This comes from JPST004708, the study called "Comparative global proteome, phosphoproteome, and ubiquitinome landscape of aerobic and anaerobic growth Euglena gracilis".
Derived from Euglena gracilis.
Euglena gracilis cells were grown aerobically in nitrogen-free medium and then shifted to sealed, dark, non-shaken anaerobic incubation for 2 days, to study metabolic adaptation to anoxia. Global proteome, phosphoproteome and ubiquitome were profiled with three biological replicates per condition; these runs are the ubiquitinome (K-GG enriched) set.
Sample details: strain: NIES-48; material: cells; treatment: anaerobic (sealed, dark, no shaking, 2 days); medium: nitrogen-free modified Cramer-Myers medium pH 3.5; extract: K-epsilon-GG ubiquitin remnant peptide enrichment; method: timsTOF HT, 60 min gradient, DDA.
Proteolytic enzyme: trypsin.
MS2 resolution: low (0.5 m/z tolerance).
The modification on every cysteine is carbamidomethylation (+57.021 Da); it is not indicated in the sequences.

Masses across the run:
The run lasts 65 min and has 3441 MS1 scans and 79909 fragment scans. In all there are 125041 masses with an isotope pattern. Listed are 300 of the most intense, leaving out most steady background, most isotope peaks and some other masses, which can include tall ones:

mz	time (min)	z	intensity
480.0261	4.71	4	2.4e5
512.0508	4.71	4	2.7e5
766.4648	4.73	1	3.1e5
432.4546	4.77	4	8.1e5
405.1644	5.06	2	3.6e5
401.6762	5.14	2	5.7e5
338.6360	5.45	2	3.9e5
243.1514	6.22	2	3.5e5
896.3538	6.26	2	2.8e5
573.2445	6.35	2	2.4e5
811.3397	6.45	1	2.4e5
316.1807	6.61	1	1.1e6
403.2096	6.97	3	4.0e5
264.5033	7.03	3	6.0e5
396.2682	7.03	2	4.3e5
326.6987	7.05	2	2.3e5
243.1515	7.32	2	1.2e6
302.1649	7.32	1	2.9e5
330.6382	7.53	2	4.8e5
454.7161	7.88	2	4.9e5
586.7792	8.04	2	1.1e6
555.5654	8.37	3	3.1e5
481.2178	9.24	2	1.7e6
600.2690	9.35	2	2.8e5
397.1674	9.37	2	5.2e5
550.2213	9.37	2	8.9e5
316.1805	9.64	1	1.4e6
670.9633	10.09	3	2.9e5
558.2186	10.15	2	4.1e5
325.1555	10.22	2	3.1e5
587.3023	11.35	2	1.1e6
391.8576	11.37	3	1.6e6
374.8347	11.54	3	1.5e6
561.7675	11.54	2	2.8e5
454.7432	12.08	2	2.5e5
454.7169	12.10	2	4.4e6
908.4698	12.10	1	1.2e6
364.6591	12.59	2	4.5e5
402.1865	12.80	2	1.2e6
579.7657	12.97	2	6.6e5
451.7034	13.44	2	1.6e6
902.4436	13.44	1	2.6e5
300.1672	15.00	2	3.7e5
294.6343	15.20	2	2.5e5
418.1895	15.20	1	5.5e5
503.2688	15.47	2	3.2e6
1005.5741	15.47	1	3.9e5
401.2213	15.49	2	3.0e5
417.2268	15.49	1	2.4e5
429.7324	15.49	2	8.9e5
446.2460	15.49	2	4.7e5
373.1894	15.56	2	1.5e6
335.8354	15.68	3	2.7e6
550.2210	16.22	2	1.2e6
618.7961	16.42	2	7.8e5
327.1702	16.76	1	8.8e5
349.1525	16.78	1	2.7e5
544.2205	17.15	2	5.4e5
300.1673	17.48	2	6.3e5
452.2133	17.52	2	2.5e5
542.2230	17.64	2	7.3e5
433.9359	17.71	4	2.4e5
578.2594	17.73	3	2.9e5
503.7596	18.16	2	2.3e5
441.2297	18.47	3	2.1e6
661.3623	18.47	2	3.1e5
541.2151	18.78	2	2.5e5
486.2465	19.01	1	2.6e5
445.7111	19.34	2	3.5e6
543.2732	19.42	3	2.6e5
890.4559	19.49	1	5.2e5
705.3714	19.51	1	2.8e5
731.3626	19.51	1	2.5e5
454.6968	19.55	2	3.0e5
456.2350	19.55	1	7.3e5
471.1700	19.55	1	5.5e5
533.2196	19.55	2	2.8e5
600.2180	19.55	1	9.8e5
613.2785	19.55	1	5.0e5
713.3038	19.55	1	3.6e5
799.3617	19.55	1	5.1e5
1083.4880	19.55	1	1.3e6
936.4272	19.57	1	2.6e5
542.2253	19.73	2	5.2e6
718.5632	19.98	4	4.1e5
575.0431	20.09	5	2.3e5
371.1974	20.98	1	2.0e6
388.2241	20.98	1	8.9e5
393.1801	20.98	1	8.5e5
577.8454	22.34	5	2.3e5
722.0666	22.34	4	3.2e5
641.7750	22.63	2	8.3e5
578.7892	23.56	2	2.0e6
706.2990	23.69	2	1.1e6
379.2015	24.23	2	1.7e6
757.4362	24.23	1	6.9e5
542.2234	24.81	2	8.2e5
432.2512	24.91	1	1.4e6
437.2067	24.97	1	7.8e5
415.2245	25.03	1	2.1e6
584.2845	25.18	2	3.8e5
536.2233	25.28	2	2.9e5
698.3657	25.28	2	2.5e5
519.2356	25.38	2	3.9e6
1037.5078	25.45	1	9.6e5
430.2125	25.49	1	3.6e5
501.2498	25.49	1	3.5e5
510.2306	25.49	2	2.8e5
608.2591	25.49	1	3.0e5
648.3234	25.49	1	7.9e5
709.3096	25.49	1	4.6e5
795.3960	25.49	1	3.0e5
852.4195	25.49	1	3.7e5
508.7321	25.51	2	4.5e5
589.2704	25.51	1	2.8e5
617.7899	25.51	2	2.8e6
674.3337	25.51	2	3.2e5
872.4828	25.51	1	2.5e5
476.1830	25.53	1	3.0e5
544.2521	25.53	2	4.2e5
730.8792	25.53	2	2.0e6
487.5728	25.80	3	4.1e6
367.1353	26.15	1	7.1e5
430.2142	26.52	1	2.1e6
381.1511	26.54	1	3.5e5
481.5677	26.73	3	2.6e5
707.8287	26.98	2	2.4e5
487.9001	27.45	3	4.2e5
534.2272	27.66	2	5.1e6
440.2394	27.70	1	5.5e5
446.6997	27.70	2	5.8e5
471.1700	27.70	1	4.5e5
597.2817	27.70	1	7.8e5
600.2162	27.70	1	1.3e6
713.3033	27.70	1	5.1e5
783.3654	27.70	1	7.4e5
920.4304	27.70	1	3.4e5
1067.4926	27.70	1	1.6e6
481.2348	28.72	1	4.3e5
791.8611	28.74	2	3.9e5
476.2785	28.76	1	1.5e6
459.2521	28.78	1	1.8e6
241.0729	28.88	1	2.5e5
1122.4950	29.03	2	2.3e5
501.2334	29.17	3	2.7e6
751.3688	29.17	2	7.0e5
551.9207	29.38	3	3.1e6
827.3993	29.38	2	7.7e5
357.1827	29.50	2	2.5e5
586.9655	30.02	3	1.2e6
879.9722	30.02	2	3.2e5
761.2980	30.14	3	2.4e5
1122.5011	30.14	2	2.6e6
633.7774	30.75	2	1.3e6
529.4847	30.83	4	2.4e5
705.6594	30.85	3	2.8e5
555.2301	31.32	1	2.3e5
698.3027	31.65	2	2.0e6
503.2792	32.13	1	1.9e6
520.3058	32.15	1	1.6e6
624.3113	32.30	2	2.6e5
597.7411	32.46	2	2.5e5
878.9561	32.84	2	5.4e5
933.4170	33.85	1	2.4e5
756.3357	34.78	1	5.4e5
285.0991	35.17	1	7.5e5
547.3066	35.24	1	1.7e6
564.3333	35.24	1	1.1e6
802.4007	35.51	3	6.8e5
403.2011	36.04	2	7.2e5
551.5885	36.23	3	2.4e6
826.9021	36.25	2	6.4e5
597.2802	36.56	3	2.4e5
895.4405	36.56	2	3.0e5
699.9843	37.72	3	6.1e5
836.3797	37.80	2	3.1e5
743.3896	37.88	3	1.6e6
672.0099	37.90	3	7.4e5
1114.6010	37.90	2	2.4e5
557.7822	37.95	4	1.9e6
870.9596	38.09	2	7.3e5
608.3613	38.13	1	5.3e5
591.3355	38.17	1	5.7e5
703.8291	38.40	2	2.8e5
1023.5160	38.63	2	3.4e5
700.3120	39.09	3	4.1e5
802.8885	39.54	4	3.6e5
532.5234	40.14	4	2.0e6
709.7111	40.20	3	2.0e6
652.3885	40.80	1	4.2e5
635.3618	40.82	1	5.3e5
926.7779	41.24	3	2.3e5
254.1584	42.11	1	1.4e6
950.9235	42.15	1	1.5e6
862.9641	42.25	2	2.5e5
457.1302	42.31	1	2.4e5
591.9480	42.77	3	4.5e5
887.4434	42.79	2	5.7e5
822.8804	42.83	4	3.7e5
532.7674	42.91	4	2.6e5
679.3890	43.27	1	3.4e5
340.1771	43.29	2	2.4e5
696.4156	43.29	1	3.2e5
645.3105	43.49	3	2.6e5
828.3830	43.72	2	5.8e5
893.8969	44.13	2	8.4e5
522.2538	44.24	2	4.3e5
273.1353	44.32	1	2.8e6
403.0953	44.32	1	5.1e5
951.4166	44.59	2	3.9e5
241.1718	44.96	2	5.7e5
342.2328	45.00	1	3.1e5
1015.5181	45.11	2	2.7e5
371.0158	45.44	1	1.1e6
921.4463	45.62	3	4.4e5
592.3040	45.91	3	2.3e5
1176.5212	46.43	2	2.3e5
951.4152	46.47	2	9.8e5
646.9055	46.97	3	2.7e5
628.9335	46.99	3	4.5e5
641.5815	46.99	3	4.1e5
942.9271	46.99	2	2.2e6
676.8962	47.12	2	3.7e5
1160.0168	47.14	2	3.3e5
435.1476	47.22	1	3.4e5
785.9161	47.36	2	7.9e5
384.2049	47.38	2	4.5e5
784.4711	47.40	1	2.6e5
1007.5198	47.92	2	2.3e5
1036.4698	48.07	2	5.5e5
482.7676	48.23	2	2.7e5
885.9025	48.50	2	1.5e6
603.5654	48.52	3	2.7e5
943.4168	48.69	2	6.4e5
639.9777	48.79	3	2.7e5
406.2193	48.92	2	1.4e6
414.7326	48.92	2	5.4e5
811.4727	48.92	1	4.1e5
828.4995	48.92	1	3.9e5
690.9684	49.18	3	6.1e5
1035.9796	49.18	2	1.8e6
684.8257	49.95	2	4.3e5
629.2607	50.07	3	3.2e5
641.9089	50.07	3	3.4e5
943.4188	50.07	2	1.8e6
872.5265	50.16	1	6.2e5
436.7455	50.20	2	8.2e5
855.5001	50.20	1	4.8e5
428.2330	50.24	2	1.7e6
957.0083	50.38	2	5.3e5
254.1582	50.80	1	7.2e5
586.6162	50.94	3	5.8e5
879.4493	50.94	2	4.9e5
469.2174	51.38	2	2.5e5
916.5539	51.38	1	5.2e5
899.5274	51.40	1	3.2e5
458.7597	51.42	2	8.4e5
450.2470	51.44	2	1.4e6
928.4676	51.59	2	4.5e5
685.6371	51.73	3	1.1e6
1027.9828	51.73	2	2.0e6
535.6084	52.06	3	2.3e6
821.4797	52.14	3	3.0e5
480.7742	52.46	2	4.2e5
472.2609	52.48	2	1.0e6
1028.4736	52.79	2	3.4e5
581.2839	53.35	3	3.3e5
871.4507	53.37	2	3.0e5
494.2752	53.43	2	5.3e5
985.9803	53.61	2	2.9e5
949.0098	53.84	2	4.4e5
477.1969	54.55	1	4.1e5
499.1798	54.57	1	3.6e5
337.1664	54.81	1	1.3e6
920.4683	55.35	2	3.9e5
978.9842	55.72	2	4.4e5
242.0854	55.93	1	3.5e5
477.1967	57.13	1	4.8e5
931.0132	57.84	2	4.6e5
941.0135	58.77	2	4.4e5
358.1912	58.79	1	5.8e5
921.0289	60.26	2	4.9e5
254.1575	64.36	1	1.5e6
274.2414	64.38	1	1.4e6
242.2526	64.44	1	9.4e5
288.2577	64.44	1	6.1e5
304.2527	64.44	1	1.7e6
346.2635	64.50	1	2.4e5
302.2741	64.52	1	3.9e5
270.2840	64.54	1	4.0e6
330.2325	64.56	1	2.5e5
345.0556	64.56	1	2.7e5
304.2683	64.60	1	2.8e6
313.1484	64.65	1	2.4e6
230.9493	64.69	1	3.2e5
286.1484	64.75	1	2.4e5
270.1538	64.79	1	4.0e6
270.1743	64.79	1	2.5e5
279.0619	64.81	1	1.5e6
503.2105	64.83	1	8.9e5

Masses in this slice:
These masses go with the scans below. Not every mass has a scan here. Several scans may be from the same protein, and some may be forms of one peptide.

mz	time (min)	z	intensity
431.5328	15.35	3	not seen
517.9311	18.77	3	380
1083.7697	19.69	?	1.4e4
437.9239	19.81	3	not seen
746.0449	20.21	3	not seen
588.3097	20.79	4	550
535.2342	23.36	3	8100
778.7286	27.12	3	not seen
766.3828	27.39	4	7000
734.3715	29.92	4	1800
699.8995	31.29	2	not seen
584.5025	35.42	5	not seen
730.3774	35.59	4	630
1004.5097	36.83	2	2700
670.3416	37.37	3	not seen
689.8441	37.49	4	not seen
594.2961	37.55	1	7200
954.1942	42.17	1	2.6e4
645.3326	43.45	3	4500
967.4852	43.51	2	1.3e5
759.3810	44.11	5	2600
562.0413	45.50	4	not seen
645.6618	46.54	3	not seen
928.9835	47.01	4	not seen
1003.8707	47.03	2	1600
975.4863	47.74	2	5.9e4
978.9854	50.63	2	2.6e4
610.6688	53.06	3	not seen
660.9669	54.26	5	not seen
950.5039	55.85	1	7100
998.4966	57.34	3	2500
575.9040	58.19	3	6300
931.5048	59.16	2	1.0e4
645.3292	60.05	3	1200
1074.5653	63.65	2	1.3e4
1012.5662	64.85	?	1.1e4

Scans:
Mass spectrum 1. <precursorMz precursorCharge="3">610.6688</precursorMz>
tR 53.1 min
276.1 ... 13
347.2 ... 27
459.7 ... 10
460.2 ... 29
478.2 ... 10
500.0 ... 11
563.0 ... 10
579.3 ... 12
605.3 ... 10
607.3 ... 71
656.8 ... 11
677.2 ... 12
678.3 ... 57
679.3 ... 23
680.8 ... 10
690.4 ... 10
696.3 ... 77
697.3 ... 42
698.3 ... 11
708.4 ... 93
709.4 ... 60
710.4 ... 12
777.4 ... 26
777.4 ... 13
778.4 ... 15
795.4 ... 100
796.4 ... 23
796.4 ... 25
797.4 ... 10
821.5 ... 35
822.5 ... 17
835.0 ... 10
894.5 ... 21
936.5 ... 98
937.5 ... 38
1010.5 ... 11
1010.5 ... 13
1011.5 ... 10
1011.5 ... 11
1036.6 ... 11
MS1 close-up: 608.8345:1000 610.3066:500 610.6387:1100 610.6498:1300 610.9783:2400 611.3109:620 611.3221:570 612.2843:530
Top hit: VPTPDVSVVDLTFLAEK (confidence 98%)
Source protein: Glyceraldehyde-3-phosphate dehydrogenase (gapC, Q43311, Euglena gracilis)
Fragment annotation: b8 = 795.4; y8 = 936.5; y6 = 708.4; b7 = 696.3; y5 = 607.3; b7-H2O = 678.3; b7+i = 697.3; y8+i = 937.5; y7 = 821.5; y4 = 460.2; y3 = 347.2; b8-H2O = 777.4; b8+i = 796.4; b7-H2O+i = 679.3; b9 = 894.5; y7+i = 822.5; y2 = 276.1; y8-H2O^2 = 459.7; y6-H2O = 690.4

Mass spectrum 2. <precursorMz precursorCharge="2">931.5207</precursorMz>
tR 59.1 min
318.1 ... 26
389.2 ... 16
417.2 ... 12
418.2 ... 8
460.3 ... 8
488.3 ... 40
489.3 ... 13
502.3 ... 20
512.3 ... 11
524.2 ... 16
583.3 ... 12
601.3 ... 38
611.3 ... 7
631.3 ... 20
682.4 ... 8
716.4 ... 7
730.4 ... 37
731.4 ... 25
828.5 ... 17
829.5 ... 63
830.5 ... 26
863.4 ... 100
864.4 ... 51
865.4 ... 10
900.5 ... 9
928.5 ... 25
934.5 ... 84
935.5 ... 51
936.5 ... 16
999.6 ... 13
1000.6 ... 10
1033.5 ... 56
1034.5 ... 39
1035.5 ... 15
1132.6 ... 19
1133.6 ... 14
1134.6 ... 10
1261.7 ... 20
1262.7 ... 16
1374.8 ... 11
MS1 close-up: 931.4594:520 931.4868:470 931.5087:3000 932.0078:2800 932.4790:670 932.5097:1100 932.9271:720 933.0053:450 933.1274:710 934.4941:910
Top hit: FAVVALQ[+0.9840]VVAPLEYWR (confidence 99%)
Source protein: Chloroplast light-harvesting complex I protein Lhca2 (A4QPI4, Euglena gracilis)
Fragment annotation: y6 = 863.4; y7 = 934.5; b8 = 829.5; y8 = 1033.5; y6+i = 864.4; y7+i = 935.5; b5 = 488.3; y8+i = 1034.5; b6 = 601.3; b7 = 730.4; b8+i = 830.5; b3 = 318.1; b9 = 928.5; y10 = 1261.7; y10^2 = 631.3; y9 = 1132.6; y3 = 524.2; a4 = 389.2; y10+i = 1262.7; y9+i = 1133.6; b10 = 999.6; b5+i = 489.3; b6-H2O = 583.3; b4 = 417.2; y11 = 1374.8; b10+i = 1000.6; a9 = 900.5; a5 = 460.3

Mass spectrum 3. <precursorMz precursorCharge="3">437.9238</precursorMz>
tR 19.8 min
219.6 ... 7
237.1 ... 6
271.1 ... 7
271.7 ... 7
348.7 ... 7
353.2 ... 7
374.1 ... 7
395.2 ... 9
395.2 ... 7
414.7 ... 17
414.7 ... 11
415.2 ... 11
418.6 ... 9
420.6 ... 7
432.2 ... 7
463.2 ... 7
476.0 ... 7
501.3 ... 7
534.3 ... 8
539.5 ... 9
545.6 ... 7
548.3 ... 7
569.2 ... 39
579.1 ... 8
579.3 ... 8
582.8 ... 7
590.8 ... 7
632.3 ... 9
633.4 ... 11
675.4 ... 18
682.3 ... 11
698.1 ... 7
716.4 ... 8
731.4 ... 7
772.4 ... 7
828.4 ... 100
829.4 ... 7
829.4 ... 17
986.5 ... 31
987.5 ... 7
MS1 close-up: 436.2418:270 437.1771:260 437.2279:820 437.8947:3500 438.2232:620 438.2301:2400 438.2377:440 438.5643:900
Top hit: VIISAPGK[+114.0429]GDLK (confidence 90%)
Source protein: Glyceraldehyde-3-phosphate dehydrogenase (gapC, Q43311, Euglena gracilis)
Fragment annotation: y7 = 828.4; y9 = 986.5; y7^2 = 414.7; b4-H2O = 395.2; y7+i = 829.4; y6 = 731.4; y9+i = 987.5

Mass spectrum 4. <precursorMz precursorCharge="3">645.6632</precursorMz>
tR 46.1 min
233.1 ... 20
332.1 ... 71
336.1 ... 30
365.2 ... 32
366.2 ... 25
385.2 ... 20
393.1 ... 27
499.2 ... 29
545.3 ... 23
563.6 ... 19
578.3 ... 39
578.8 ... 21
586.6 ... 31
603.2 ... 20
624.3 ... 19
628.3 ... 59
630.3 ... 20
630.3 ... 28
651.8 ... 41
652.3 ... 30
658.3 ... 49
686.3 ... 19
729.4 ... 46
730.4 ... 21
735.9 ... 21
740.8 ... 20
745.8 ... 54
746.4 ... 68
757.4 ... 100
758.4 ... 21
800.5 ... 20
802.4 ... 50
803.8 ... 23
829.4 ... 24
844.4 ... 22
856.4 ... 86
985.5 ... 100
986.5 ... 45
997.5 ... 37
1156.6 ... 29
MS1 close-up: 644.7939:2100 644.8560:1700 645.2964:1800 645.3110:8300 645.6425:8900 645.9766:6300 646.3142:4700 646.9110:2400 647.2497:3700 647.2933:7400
Top hit: LAM[+15.9949]IGMFGLEVQ[+0.9840]SHVTGK (confidence 90%)
Source protein: Chloroplast light-harvesting complex I protein Lhca2 (A4QPI4, Euglena gracilis)
Fragment annotation: y9 = 985.5; y7 = 757.4; y8 = 856.4; b3 = 332.1; y14^2 = 746.4; y6 = 628.3; y15^2 = 802.4; y9+i = 986.5; y12^2 = 651.8; y11^2 = 578.3; y7+i = 758.4

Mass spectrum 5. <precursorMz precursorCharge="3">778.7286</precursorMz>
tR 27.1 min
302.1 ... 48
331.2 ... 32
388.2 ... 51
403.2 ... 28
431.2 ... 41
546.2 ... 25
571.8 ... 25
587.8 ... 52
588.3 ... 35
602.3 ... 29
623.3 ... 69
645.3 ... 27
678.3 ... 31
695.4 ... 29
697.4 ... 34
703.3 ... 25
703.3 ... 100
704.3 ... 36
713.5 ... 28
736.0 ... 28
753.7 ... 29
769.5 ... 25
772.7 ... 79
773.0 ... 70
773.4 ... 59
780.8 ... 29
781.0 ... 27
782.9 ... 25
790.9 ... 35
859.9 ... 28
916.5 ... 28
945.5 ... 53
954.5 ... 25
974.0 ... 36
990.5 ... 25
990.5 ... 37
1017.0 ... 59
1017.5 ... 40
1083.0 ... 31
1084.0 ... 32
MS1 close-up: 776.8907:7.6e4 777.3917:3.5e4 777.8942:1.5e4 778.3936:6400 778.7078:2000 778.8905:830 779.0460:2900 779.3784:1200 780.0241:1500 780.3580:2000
Top hit: GLMTTIHAYTATQK[+114.0429]TVDGPSK (confidence 99%)
Source protein: Glyceraldehyde-3-phosphate dehydrogenase (gapC, Q43311, Euglena gracilis)
Fragment annotation: y7 = 703.3; parent-H2O^3 = 772.7; y11^2 = 623.3; y18^2 = 1017.0; y8 = 945.5; y10^2 = 587.8; y4 = 388.2; b3 = 302.1; y7+i = 704.3; b17^2 = 974.0; y14^2 = 790.9; y3 = 331.2; y18^3 = 678.3; y19^2 = 1083.0; y6 = 602.3; b13^2 = 695.4; b4 = 403.2; y15^2 = 859.9; b16^2 or y16^2 = 916.5; b11-H2O^2 = 571.8

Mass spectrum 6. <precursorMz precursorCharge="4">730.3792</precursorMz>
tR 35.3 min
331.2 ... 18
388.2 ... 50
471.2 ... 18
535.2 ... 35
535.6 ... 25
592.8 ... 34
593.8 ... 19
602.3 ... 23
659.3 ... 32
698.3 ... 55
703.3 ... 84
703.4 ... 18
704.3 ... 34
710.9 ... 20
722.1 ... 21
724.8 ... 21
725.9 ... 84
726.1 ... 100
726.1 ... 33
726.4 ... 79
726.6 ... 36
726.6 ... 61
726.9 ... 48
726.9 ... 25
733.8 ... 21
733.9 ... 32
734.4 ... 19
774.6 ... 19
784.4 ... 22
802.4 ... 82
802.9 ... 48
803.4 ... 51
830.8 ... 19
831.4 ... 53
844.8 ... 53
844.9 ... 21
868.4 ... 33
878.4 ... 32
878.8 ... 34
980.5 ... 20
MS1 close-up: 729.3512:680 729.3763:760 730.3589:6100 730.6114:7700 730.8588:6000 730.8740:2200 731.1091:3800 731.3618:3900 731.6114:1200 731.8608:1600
Relative to scan 5, the neutral mass is about 584.32 Da heavier. Shared peaks include that scan's y3, y4, y6 and y7.
Top hit: EGVGVEKGLMTTIHAYTATQKTVDGPSK (confidence 90%)
Source protein: Glyceraldehyde-3-phosphate dehydrogenase (gapC, Q43311, Euglena gracilis)
Fragment annotation: parent-H2O^4 = 726.1; y7 = 703.3; y15^2 = 802.4; b24^3 = 844.8; y8 = 831.4; y4 = 388.2; b14^2 = 726.9; y25^3 = 878.8; y14^2 = 733.9; y15^3 = 535.6; y6 = 602.3; y20^3 = 722.1; y14-H2O^2 = 724.8; b19^2 = 980.5; y3 = 331.2

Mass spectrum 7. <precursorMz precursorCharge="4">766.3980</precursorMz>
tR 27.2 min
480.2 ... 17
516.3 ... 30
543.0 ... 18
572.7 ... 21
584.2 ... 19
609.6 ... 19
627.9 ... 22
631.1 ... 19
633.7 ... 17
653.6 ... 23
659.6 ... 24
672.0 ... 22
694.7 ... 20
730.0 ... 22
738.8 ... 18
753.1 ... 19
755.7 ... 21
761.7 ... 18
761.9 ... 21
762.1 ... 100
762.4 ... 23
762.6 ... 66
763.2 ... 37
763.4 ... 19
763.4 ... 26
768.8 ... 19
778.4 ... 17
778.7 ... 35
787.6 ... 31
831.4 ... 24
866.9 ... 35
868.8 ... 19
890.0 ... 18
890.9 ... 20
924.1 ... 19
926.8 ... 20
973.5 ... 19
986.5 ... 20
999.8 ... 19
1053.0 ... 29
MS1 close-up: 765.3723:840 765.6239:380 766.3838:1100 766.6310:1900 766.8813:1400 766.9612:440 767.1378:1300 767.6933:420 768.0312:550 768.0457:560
Top hit: EGVGVEKGLM[+15.9949]TTIHAYTATQKTVDGPSKK (confidence 90%)
Source protein: Glyceraldehyde-3-phosphate dehydrogenase (gapC, Q43311, Euglena gracilis)
Fragment annotation: y14^2 = 762.6; b22^3 = 778.7; y16^2 = 866.9; y5 = 516.3; y8 = 831.4; y18^2 = 973.5

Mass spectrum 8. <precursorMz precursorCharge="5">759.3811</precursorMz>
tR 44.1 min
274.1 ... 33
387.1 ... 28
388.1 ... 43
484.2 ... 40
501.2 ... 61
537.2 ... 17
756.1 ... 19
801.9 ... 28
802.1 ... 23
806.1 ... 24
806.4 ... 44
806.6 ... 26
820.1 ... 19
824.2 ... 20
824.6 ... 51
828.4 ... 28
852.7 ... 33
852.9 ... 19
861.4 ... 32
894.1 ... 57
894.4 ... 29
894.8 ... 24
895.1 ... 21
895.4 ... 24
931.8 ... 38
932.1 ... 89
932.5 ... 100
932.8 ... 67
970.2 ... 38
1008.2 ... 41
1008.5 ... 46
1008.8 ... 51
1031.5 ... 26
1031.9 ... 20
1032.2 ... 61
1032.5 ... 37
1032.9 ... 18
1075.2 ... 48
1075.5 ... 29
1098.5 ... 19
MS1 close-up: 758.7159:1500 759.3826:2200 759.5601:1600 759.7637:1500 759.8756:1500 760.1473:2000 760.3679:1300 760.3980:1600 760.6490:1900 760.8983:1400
Top hit: SDANLAEADIIVVNGHEIKCIM[+15.9949]ATRNPEDLPWGK (confidence 90%)
Source protein: Glyceraldehyde-3-phosphate dehydrogenase (gapC, Q43311, Euglena gracilis)
Fragment annotation: b5 = 501.2; y23^3 = 894.1; b4 = 388.1; y26^3 = 1008.2; b18^2 or y24^3 = 931.8; b3 = 274.1; y22^3 or b24^3 = 861.4; b20^2 = 1075.5; y21^3 = 828.4; y27^3 = 1031.5; parent-H2O^5 = 756.1; y29^3 = 1098.5

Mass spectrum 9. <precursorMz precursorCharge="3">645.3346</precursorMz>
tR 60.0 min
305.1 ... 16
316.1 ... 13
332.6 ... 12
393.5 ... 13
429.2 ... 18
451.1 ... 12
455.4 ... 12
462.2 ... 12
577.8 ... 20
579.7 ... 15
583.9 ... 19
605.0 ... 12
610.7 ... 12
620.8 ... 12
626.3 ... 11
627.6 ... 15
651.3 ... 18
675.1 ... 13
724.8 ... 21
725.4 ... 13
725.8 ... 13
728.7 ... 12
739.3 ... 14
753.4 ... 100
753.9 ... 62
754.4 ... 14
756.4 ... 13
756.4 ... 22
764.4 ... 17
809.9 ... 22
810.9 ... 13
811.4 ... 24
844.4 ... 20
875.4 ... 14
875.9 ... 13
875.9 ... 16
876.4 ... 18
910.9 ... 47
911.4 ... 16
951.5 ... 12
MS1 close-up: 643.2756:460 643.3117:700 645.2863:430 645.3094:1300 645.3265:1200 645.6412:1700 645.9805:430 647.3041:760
Top hit: LAMIGM[+15.9949]FGLEVQSHVTGK (confidence 99%)
Source protein: Chloroplast light-harvesting complex I protein Lhca2 (A4QPI4, Euglena gracilis)
Fragment annotation: y14^2 = 753.4; y17^2 = 910.9; y7 = 756.4; y15^2 = 809.9; y13^2 = 724.8; y11^2 = 577.8; y12^2 = 651.3; b4 = 429.2; y16^2 = 875.9; y3 = 305.1; y7-NH3 = 739.3; b3 = 316.1

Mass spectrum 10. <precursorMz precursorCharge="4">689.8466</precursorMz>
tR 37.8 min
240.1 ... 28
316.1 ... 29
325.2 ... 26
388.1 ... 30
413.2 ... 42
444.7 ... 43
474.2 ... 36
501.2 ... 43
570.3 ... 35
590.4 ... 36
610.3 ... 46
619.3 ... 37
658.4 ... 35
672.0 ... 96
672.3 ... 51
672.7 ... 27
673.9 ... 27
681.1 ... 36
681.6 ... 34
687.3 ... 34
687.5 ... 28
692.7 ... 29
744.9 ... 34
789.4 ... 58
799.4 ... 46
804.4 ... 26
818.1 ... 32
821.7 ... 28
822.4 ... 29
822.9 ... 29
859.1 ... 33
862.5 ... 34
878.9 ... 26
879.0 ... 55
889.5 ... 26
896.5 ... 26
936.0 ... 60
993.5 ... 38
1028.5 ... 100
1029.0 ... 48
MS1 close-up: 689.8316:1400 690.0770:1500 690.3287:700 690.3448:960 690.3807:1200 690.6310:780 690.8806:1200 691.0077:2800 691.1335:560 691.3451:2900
Top hit: SDANLAEADIIVVNGHEIKCIM[+15.9949]ATR (confidence 90%)
Source protein: Glyceraldehyde-3-phosphate dehydrogenase (gapC, Q43311, Euglena gracilis)
Fragment annotation: y18^2 = 1028.5; y16^2 = 936.0; y15^2 = 879.0; b5 = 501.2; y17^2 = 993.5; b4 = 388.1; y14^2 = 822.4; b22^3 = 804.4

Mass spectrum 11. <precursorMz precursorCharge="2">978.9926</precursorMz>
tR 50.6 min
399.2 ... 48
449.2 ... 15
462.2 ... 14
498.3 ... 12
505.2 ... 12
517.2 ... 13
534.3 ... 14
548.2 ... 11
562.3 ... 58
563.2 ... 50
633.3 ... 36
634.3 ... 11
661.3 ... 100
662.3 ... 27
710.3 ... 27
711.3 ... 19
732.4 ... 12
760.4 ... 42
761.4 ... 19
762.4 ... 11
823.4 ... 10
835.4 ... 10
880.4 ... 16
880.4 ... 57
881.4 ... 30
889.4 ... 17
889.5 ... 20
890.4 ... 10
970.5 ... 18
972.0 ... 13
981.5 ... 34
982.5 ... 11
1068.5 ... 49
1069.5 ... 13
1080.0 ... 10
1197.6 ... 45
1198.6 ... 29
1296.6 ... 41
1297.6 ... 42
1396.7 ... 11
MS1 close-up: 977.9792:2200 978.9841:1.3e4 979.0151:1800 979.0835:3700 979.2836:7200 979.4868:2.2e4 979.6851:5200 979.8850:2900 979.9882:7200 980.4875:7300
Top hit: LGVEYVVESTGLFTEADK (confidence 99%)
Source protein: Glyceraldehyde-3-phosphate dehydrogenase (gapC, Q43311, Euglena gracilis)
Fragment annotation: b6 = 661.3; b5 = 562.3; y8 = 880.4; y10 = 1068.5; b4 = 399.2; y11 = 1197.6; b7 = 760.4; y12 = 1296.6; a6 = 633.3; y9 = 981.5; y8+i = 881.4; y11+i = 1198.6; b6+i = 662.3; y6 = 710.3; b8 = 889.5; b7+i = 761.4; a5 = 534.3; y4 = 462.2; y10+i = 1069.5; a7 = 732.4; y9+i = 982.5; b8+i = 890.4; y7 = 823.4; y15-H2O^2 = 835.4

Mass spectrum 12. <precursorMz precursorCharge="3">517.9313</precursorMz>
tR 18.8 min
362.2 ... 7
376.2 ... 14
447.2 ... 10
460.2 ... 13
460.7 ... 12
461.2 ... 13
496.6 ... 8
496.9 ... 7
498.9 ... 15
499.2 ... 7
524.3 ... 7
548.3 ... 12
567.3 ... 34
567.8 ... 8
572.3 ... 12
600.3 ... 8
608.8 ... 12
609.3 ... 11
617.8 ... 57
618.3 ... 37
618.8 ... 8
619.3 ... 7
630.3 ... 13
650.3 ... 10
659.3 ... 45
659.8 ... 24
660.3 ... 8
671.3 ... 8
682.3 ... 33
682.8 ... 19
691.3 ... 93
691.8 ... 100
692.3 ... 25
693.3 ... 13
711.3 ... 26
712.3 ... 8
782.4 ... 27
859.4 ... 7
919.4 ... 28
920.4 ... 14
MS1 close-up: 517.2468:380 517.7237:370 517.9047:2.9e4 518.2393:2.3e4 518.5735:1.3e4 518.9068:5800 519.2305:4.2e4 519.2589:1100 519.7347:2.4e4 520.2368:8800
Top hit: GLM[+15.9949]TTIHAYTATQK (confidence 99%)
Source protein: Glyceraldehyde-3-phosphate dehydrogenase (gapC, Q43311, Euglena gracilis)
Fragment annotation: y12^2 = 691.8; y11^2 = 617.8; y10^2 = 567.3; y12-H2O^2 = 682.3; y8 = 919.4; y7 = 782.4; y6 = 711.3; y3 = 376.2; y8+i = 920.4; y8^2 = 460.2; b12-H2O^2 = 630.3; y5 = 548.3; y4 = 447.2; y6+i = 712.3; y13^3 = 499.2

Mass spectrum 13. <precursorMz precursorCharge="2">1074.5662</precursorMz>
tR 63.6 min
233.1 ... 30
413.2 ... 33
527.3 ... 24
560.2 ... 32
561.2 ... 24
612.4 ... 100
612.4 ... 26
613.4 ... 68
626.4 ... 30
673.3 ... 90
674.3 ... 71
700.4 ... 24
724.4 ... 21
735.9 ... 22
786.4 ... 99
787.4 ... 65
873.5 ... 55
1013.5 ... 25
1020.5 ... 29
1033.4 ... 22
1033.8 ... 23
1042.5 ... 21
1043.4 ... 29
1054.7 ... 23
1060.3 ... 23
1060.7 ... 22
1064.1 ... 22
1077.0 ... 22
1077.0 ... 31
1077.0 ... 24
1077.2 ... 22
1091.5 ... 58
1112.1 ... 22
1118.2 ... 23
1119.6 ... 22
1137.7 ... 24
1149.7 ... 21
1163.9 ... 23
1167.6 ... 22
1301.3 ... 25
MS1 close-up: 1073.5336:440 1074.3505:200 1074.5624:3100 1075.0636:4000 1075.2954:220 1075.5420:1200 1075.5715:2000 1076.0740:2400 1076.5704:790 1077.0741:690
Top hit: no peptide assigned

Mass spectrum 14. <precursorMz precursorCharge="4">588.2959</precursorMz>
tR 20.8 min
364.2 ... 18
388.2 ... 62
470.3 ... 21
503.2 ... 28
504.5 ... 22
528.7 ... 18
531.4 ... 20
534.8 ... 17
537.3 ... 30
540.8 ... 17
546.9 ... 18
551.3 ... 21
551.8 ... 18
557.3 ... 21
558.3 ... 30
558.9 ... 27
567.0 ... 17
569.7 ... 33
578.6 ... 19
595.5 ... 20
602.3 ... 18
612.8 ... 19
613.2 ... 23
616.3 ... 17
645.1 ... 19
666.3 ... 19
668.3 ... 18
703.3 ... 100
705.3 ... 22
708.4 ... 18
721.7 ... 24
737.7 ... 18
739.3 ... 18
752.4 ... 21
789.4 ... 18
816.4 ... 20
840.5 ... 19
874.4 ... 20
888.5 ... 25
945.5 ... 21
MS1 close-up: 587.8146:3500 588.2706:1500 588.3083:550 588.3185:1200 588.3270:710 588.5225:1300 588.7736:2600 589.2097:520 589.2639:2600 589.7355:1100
Compared with scan 5, the neutral mass is about 15.99 Da heavier. The peaks in common include scan 5's y4, y6, y7 and y8.
Top hit: GLM[+15.9949]TTIHAYTATQK[+114.0429]TVDGPSK (confidence 90%)
Source protein: Glyceraldehyde-3-phosphate dehydrogenase (gapC, Q43311, Euglena gracilis)
Fragment annotation: y7 = 703.3; y4 = 388.2; y9^2 = 537.3; y5 = 503.2; b7-H2O = 752.4; y8 = 945.5; y6 = 602.3

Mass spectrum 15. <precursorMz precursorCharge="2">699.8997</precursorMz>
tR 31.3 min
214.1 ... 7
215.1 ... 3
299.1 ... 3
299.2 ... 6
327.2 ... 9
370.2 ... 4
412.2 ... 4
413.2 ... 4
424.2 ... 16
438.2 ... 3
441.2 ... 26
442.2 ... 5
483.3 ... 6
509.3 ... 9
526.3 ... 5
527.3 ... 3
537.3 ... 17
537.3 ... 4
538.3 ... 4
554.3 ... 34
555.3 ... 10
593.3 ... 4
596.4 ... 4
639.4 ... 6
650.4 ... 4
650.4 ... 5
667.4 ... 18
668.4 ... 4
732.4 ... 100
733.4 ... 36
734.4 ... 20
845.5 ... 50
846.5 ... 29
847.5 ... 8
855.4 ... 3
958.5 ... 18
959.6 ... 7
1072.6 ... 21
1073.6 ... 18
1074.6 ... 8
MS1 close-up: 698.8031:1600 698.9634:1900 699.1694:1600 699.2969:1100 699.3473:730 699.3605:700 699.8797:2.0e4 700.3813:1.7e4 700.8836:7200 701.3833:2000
Top hit: AAAINIIPSTTGAAK (confidence 90%)
Source protein: Glyceraldehyde-3-phosphate dehydrogenase (gapC, Q43311, Euglena gracilis)
Fragment annotation: y8 = 732.4; y9 = 845.5; y8+i = 733.4; b6 = 554.3; y9+i = 846.5; b5 = 441.2; y11 = 1072.6; y11+i = 1073.6; y10 = 958.5; b7 = 667.4; b6-NH3 = 537.3; b5-NH3 = 424.2; b6+i = 555.3; b4 = 327.2; y10+i = 959.6; b3 = 214.1; a4 = 299.2; a7 = 639.4; a6 = 526.3; b7-NH3 = 650.4; b5+i = 442.2; b7+i = 668.4; a5 = 413.2; y12^2 = 593.3

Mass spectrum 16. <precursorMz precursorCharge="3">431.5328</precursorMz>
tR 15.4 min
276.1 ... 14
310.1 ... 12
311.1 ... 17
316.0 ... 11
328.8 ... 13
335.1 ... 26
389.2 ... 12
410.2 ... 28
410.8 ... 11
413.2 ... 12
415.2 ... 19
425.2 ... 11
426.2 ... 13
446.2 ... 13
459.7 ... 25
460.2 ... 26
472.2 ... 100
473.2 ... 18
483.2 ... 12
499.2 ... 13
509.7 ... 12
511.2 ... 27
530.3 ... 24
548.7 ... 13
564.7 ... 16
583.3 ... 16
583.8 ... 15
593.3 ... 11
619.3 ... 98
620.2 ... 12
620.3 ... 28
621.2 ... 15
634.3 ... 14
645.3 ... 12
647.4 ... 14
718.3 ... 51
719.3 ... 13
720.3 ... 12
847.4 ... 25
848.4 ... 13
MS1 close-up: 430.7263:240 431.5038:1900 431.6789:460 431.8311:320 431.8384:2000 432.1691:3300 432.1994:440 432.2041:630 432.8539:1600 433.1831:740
Top hit: M[+15.9949]QVAEVFHCR (confidence 99%)
Source protein: Chloroplast light-harvesting complex I protein Lhca2 (A4QPI4, Euglena gracilis)
Fragment annotation: y3 = 472.2; y4 = 619.3; y5 = 718.3; y7^2 = 460.2; y2 = 335.1; y6 = 847.4; y3+i = 473.2; b2 = 276.1; b6-H2O^2 = 328.8; y5+i = 719.3; b4 = 446.2; y6+i = 848.4; y4+i = 620.2; y4^2 = 310.1; y8^2 = 509.7

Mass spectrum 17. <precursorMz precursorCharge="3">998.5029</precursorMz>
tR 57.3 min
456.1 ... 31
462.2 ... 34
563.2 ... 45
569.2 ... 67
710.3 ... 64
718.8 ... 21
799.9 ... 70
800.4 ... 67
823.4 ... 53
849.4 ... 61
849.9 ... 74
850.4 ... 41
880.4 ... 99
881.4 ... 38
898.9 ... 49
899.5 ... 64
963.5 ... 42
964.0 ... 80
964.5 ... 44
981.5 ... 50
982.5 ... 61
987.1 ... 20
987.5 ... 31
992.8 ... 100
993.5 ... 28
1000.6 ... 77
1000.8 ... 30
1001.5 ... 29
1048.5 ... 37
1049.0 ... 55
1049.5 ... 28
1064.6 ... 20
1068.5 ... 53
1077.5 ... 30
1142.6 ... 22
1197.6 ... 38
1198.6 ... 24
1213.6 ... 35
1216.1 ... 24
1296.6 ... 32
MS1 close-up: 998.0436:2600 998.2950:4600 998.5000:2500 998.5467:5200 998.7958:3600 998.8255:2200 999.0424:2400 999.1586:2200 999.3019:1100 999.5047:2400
Relative to scan 11, this peptide measures about 1036.52 Da heavier. The peaks in common include scan 11's y4, y6, y7, y8, y9, y10, y11 and y12.
Top hit: NPEDLPWGKLGVEYVVESTGLFTEADK (confidence 99%)
Source protein: Glyceraldehyde-3-phosphate dehydrogenase (gapC, Q43311, Euglena gracilis)
Fragment annotation: parent-H2O^3 = 992.8; y8 = 880.4; b17^2 = 964.0; b15^2 = 849.9; b14^2 = 799.9; b5 = 569.2; y6 = 710.3; b16^2 = 899.5; y10 = 1068.5; y7 = 823.4; y9 = 981.5; y5 = 563.2; y11 = 1197.6; y8+i = 881.4; y4 = 462.2; y12 = 1296.6; b4 = 456.1; y11+i = 1198.6; b22^2 = 1216.1; b21^2 = 1142.6; b13^2 = 718.8

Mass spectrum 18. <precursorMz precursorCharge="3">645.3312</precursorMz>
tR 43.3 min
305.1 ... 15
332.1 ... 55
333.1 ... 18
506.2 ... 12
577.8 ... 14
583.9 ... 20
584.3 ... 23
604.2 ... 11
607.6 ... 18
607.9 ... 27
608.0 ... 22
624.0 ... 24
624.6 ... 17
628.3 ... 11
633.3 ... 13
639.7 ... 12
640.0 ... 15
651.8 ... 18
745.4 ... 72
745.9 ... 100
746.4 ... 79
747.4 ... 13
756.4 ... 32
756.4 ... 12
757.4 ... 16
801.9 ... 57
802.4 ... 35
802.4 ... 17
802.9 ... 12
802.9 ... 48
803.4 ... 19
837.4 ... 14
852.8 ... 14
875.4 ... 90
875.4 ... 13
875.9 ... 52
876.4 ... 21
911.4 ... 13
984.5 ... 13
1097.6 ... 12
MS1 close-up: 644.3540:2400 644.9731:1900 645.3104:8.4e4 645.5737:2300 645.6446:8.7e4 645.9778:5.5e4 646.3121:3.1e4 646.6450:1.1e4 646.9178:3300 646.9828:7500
The same precursor as scan 9, but 17 min earlier. A modification may sit on another residue here, which would move the fragments between the two sites. The peaks in common include scan 9's y3, y7 and y11^2.
Top hit: LAM[+15.9949]IGMFGLEVQSHVTGK (confidence 99%)
Source protein: Chloroplast light-harvesting complex I protein Lhca2 (A4QPI4, Euglena gracilis)
Fragment annotation: y14^2 = 745.9; y16^2 = 875.4; y15^2 = 801.9; b3 = 332.1; y7 = 756.4; y17^3 = 607.9; y16^3 = 584.3; y12^2 = 651.8; y3 = 305.1; y11^2 = 577.8; b8 = 837.4; y9 = 984.5; b6 = 633.3; y17^2 = 911.4; y10 = 1097.6; parent-H2O^3 = 639.7; y6 = 628.3

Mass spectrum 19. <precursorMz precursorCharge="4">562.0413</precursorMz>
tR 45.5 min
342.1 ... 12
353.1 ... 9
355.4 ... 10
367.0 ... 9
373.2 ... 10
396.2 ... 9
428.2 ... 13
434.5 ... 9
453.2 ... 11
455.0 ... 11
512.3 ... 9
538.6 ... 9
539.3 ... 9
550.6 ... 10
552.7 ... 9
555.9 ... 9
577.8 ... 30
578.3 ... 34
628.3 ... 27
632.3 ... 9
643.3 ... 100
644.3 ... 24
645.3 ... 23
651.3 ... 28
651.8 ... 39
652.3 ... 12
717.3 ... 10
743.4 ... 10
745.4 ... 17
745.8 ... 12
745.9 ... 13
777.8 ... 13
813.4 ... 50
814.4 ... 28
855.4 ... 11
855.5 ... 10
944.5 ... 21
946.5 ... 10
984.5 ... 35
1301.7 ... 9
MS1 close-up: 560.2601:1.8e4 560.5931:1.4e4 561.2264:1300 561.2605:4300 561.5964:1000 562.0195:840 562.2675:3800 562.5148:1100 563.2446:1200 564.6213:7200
Compared with scan 18, this peptide measures about 311.16 Da heavier. The peaks in common include that scan's y6, y9 and y12^2. Moved by the same mass: scan 18's b3 to 643.3 (b6 here), b6 to 944.5 (b9 here).
Top hit: NGRLAMIGMFGLEVQSHVTGK (confidence 99%)
Source protein: Chloroplast light-harvesting complex I protein Lhca2 (A4QPI4, Euglena gracilis)
Fragment annotation: b6 = 643.3; b8 = 813.4; y12^2 = 651.8; y9 = 984.5; y11^2 = 578.3; b8+i = 814.4; y6 = 628.3; b6+i = 644.3; b9 = 944.5; y14^2 or b14^2 = 745.4; y8^2 = 428.2; y8 = 855.4; y13^2 = 717.3; b5 = 512.3; y12 = 1301.7

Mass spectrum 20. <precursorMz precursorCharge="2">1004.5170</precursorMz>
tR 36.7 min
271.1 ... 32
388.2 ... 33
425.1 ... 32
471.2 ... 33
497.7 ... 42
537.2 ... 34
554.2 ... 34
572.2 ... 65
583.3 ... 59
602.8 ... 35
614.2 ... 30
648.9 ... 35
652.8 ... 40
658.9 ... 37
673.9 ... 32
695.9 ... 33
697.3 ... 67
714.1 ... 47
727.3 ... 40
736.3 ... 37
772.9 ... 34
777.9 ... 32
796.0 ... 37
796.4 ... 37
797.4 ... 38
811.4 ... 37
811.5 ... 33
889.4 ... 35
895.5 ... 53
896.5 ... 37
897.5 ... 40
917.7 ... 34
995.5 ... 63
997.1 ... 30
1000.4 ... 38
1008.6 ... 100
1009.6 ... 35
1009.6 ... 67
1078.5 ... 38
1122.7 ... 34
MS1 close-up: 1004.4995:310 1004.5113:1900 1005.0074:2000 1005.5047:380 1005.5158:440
Top hit: SDANLAEADIIVVNGHEIK (confidence 90%)
Source protein: Glyceraldehyde-3-phosphate dehydrogenase (gapC, Q43311, Euglena gracilis)
Fragment annotation: y9 = 1008.6; y6 = 697.3; b6 = 572.2; parent-H2O^2 = 995.5; y5 = 583.3; y8 = 895.5; b10 = 1000.4; y7 = 796.4; y8+i = 896.5; y9+i = 1009.6; b6-H2O = 554.2; b4 = 388.2

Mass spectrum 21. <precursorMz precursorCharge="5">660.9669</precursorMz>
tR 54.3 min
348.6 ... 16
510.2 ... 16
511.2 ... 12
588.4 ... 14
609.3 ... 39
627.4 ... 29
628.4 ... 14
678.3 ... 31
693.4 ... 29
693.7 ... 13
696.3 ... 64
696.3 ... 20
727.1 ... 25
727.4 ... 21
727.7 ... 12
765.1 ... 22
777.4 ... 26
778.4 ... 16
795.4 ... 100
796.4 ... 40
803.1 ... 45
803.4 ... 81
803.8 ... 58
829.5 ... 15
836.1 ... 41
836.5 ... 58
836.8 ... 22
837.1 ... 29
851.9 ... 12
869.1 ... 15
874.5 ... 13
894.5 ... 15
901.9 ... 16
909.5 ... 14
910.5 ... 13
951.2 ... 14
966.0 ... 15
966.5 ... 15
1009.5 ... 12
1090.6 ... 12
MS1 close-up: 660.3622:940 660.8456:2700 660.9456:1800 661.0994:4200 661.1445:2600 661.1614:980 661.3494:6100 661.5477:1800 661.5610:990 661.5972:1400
Relative to scan 1, the neutral mass is about 1470.81 Da heavier. Shared peaks include that scan's b7, b8 and b9.
Top hit: VPTPDVSVVDLTFLAEKDTSIKEIDSLLKK (confidence 90%)
Source protein: Glyceraldehyde-3-phosphate dehydrogenase (gapC, Q43311, Euglena gracilis)
Fragment annotation: b8 = 795.4; y21^3 = 803.4; b7 = 696.3; y22^3 = 836.5; b8+i = 796.4; b6 = 609.3; b7-H2O = 678.3; b8-H2O = 777.4; y20^3 = 765.1; y19^3 = 727.4; b8-H2O+i = 778.4; b5 = 510.2; b9 = 894.5; y17^2 = 966.5; y16^2 = 909.5; y5 = 588.4; y15^2 = 874.5; y18^3 = 693.7; b10 = 1009.5; y19^2 = 1090.6

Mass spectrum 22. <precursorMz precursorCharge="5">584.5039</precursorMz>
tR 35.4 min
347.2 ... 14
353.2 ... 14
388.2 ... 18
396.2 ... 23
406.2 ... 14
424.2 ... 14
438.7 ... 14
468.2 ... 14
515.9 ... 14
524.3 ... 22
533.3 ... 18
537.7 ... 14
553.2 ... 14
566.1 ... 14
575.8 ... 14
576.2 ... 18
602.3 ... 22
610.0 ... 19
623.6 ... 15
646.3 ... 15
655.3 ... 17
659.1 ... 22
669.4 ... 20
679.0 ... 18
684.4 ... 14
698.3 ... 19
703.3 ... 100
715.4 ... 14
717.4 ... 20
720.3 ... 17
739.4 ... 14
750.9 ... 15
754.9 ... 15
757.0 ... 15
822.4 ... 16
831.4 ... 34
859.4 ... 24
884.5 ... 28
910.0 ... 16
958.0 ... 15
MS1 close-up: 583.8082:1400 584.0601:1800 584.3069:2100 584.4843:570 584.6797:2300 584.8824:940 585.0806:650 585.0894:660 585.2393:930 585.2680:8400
Same neutral mass as scan 6, at another charge and at about the same time. The peaks in common include that scan's y4, y6, y7 and y8.
Top hit: EGVGVEKGLMTTIHAYTATQKTVDGPSK (confidence 90%)
Source protein: Glyceraldehyde-3-phosphate dehydrogenase (gapC, Q43311, Euglena gracilis)
Fragment annotation: y7 = 703.3; y8 = 831.4; y16^2 or y24^3 = 859.4; y6 = 602.3; y4 = 388.2; b8-NH3 or b21^3 = 739.4; b6-H2O = 553.2; b5-H2O = 424.2

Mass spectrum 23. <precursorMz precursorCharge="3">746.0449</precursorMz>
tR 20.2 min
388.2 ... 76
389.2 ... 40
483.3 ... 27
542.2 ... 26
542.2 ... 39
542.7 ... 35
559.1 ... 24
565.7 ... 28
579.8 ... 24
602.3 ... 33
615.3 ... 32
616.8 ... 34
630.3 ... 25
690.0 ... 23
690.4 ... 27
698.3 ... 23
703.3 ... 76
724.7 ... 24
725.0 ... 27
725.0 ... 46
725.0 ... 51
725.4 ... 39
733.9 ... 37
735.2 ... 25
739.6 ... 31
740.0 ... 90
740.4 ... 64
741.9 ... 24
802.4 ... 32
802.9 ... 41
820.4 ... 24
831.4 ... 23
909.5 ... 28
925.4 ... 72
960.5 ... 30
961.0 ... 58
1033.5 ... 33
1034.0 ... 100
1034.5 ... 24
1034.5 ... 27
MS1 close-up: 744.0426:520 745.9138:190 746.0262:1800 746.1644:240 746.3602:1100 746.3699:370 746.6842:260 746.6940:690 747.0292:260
Against scan 14, the neutral mass is about 114.04 Da lighter. The peaks in common include scan 14's y4, y6 and y7. Shifted by that mass: that scan's y8 to 831.4.
Top hit: GLM[+15.9949]TTIHAYTATQKTVDGPSK (confidence 99%)
Source protein: Glyceraldehyde-3-phosphate dehydrogenase (gapC, Q43311, Euglena gracilis)
Fragment annotation: y19^2 = 1034.0; parent-H2O^3 = 740.0; y7 = 703.3; y4 = 388.2; b17^2 = 925.4; y15^2 = 802.9; y14^2 = 733.9; y12^2 = 616.8; y6 = 602.3; y18^2 = 960.5; y17^2 = 909.5; y14-H2O^2 = 725.0; b12-H2O^2 or b18-H2O^3 = 630.3; b11-H2O^2 = 579.8; y13^2 = 698.3; y8 = 831.4

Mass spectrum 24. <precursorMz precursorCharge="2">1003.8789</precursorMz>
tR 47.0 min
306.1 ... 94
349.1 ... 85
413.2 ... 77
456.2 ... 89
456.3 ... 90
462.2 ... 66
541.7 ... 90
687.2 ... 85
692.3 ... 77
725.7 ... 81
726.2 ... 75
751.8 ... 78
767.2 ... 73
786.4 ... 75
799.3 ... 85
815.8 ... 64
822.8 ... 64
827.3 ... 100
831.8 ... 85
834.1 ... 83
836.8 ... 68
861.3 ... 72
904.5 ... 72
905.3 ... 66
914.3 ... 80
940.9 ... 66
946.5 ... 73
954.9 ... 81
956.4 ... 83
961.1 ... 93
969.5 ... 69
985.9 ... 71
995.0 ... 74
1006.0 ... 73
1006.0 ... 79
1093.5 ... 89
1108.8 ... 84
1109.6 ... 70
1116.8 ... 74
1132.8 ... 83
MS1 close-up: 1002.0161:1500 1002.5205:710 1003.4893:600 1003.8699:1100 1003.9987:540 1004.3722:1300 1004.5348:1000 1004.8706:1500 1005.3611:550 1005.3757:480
Top hit: none found

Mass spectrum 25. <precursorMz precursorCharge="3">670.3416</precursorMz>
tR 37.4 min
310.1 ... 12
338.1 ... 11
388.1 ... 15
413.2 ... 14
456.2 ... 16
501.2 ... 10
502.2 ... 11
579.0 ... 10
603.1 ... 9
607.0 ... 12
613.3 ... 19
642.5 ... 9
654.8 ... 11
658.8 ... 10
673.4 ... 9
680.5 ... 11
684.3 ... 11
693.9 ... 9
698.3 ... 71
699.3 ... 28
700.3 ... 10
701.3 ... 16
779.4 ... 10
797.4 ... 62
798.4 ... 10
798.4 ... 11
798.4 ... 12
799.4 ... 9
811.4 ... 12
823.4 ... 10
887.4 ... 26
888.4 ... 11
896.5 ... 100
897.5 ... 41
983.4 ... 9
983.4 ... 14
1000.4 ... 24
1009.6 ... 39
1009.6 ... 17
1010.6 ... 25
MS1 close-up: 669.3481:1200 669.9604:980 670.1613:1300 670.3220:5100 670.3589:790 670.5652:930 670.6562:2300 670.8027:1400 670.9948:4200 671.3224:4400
Against scan 10, the neutral mass is about 747.35 Da lighter. Shared peaks include scan 10's b4 and b5. Shifted by that mass, divided by the ion's charge: that scan's y18^2 to 654.8 (y12^2 here).
Top hit: SDANLAEADIIVVN[+0.9840]GHEIK (confidence 80%)
Source protein: Glyceraldehyde-3-phosphate dehydrogenase (gapC, Q43311, Euglena gracilis), if the peptide is right
Fragment annotation: y8 = 896.5; y6 = 698.3; y7 = 797.4; y8+i = 897.5; y9 = 1009.6; y6+i = 699.3; b9 = 887.4; b10 = 1000.4; b7 = 701.3; b4 = 388.1; b12^2 = 607.0; y12^2 = 654.8; b7-NH3 = 684.3; b9+i = 888.4; b5 = 501.2; y7+i = 798.4; y7-H2O = 779.4

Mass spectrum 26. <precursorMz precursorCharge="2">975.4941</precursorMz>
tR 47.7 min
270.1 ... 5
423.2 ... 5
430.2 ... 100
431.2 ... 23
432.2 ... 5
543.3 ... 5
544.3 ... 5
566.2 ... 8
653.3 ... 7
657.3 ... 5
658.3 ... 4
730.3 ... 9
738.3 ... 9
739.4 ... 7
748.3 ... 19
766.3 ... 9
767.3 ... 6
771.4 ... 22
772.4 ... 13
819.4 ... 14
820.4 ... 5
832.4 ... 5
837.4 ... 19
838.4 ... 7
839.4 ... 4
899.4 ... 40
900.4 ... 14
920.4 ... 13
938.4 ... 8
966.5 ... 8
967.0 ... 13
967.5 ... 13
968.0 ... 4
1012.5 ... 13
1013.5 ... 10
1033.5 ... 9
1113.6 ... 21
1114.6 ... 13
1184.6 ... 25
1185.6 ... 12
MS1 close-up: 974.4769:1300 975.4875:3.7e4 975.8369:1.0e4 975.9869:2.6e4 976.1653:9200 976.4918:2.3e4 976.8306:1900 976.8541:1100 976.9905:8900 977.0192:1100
Top hit: SSIYDSLATLQNNLPGEK (confidence 99%)
Source protein: Glyceraldehyde-3-phosphate dehydrogenase (gapC, Q43311, Euglena gracilis)
Fragment annotation: y4 = 430.2; y8 = 899.4; y11 = 1184.6; y4+i = 431.2; y7 = 771.4; y10 = 1113.6; b7-H2O = 748.3; b8 = 837.4; b8-H2O = 819.4; y8+i = 900.4; y10+i = 1114.6; y9 = 1012.5; parent-NH3^2 = 967.5; b9-H2O = 920.4; y7+i = 772.4; y11+i = 1185.6; y9+i = 1013.5; b7 = 766.3; b10-H2O = 1033.5; a7 = 738.3; b5 = 566.2; parent-H2O^2 = 966.5; b9 = 938.4; b6 = 653.3; b8+i = 838.4; y5 = 543.3; b3-H2O = 270.1; a4 = 423.2; y6 = 657.3; y15^2 = 832.4

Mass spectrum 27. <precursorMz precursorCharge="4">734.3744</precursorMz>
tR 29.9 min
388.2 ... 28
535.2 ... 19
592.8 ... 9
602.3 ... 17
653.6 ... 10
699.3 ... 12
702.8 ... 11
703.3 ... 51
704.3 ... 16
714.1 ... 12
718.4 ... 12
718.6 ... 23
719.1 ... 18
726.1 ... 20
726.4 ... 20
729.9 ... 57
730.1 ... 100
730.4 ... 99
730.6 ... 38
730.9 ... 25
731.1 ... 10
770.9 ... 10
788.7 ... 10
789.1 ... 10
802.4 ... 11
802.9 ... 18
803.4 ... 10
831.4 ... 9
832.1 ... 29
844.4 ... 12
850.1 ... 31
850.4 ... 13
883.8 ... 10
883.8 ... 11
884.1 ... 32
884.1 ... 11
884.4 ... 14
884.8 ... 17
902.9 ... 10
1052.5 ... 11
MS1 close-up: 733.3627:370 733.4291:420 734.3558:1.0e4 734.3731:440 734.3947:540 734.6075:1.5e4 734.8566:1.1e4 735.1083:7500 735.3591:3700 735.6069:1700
Compared with scan 6, this peptide measures about 15.98 Da heavier. Recurring here: that scan's y4, y6, y7 and y8. Moved by the same mass, divided by the ion's charge: scan 6's y25^3 to 884.1.
Top hit: EGVGVEKGLM[+15.9949]TTIHAYTATQKTVDGPSK (confidence 90%)
Source protein: Glyceraldehyde-3-phosphate dehydrogenase (gapC, Q43311, Euglena gracilis)
Fragment annotation: parent-H2O^4 = 730.1; y7 = 703.3; y25^3 = 884.1; b24^3 or y16-H2O^2 = 850.1; y23^3 = 832.1; y4 = 388.2; y15^2 = 802.9; y6 = 602.3; y7+i = 704.3; b7 = 699.3; b20^2 = 1052.5; y22^3 = 789.1; b17^2 = 902.9; b15^2 = 770.9; y8 = 831.4

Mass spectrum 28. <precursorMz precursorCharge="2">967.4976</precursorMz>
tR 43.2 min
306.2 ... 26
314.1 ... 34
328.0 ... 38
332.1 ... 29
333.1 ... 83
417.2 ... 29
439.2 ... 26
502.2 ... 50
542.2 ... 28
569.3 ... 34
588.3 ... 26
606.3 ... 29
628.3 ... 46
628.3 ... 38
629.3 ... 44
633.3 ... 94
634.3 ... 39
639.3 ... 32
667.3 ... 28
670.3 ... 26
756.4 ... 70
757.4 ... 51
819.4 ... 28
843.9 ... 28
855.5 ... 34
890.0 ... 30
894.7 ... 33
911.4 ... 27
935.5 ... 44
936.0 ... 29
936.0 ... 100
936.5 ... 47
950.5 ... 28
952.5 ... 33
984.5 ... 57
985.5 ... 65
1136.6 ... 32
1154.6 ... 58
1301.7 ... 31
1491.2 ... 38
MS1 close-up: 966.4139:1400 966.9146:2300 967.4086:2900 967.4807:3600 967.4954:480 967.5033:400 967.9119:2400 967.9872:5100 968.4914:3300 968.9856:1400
Same neutral mass as scan 18, at another charge and at about the same time. Recurring here: that scan's b3, b6, y6, y7, y9 and y17^2.
Top hit: LAM[+15.9949]IGMFGLEVQSHVTGK (confidence 90%); or LAMIGM[+15.9949]FGLEVQSHVTGK (confidence 10%)
Too few site-determining ions to place the modification firmly.
Source protein: Chloroplast light-harvesting complex I protein Lhca2 (A4QPI4, Euglena gracilis)
Fragment annotation (best match): b6 = 633.3; y7 = 756.4; y11 = 1154.6; y9 = 984.5; b5 = 502.2; y6 = 628.3; b6+i = 634.3; y8 = 855.5; b3-H2O = 314.1; y12 = 1301.7; b3 = 332.1; a4 = 417.2; b9 = 950.5; b8-H2O = 819.4; y17^2 = 911.4

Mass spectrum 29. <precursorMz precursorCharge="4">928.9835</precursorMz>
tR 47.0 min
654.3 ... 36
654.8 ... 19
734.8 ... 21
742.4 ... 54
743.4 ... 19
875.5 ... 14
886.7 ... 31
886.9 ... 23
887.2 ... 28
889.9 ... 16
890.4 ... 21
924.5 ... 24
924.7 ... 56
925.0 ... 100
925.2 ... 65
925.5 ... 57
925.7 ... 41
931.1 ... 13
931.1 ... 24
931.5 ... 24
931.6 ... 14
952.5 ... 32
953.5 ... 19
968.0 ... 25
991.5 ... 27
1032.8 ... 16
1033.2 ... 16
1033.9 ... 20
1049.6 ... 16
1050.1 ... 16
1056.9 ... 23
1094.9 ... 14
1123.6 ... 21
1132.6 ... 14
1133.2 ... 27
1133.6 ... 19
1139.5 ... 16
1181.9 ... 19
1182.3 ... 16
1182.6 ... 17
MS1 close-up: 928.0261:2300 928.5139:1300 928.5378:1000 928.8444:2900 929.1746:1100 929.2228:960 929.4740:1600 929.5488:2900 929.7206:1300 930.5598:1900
Top hit: no peptide assigned

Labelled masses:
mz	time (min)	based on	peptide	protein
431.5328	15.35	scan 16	M[+15.9949]QVAEVFHCR	Chloroplast light-harvesting complex I protein Lhca2 (A4QPI4)
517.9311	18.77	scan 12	GLM[+15.9949]TTIHAYTATQK	gapC
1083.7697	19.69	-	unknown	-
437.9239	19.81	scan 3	VIISAPGK[+114.0429]GDLK	gapC
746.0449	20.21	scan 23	GLM[+15.9949]TTIHAYTATQKTVDGPSK	gapC
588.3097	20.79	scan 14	GLM[+15.9949]TTIHAYTATQK[+114.0429]TVDGPSK	gapC
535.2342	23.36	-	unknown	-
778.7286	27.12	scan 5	GLMTTIHAYTATQK[+114.0429]TVDGPSK	gapC
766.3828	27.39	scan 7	EGVGVEKGLM[+15.9949]TTIHAYTATQKTVDGPSKK	gapC
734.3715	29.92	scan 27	EGVGVEKGLM[+15.9949]TTIHAYTATQKTVDGPSK	gapC
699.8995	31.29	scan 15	AAAINIIPSTTGAAK	gapC
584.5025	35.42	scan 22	EGVGVEKGLMTTIHAYTATQKTVDGPSK	gapC
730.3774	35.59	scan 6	EGVGVEKGLMTTIHAYTATQKTVDGPSK	gapC
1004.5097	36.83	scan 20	SDANLAEADIIVVNGHEIK	gapC
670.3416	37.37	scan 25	SDANLAEADIIVVN[+0.9840]GHEIK (uncertain)	gapC, if the peptide is right
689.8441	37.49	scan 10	SDANLAEADIIVVNGHEIKCIM[+15.9949]ATR	gapC
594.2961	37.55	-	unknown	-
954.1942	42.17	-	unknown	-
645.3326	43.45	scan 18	LAM[+15.9949]IGMFGLEVQSHVTGK	Chloroplast light-harvesting complex I protein Lhca2 (A4QPI4)
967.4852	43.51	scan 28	LAM[+15.9949]IGMFGLEVQSHVTGK (site uncertain)	Chloroplast light-harvesting complex I protein Lhca2 (A4QPI4)
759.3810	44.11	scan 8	SDANLAEADIIVVNGHEIKCIM[+15.9949]ATRNPEDLPWGK	gapC
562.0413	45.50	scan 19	NGRLAMIGMFGLEVQSHVTGK	Chloroplast light-harvesting complex I protein Lhca2 (A4QPI4)
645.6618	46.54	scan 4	LAM[+15.9949]IGMFGLEVQ[+0.9840]SHVTGK	Chloroplast light-harvesting complex I protein Lhca2 (A4QPI4)
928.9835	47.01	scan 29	unknown	-
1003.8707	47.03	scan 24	unknown	-
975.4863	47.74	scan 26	SSIYDSLATLQNNLPGEK	gapC
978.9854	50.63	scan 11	LGVEYVVESTGLFTEADK	gapC
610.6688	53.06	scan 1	VPTPDVSVVDLTFLAEK	gapC
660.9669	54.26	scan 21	VPTPDVSVVDLTFLAEKDTSIKEIDSLLKK	gapC
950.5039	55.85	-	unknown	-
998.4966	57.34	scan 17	NPEDLPWGKLGVEYVVESTGLFTEADK	gapC
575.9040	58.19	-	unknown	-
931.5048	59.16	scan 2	FAVVALQ[+0.9840]VVAPLEYWR	Chloroplast light-harvesting complex I protein Lhca2 (A4QPI4)
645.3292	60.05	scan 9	LAMIGM[+15.9949]FGLEVQSHVTGK	Chloroplast light-harvesting complex I protein Lhca2 (A4QPI4)
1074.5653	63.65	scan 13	unknown	-
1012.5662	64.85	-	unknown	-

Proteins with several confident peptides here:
- Scans 1, 3, 5, 6, 7, 8, 10, 11, 12, 14, 15, 17, 20, 21, 22, 23, 26 and 27: 14 peptides of Glyceraldehyde-3-phosphate dehydrogenase (gapC, Q43311, Euglena gracilis). These scans cover residues 69-120, 132-143, 181-209, 216-230, 250-279 and 307-324 of its 353 residues. Scan 25 may belong here too.
- Scans 2, 4, 9, 16, 18, 19 and 28: 4 peptides of Chloroplast light-harvesting complex I protein Lhca2 (A4QPI4, Euglena gracilis). These scans cover residues 756-765, 797-812 and 849-869 of its 1036 residues.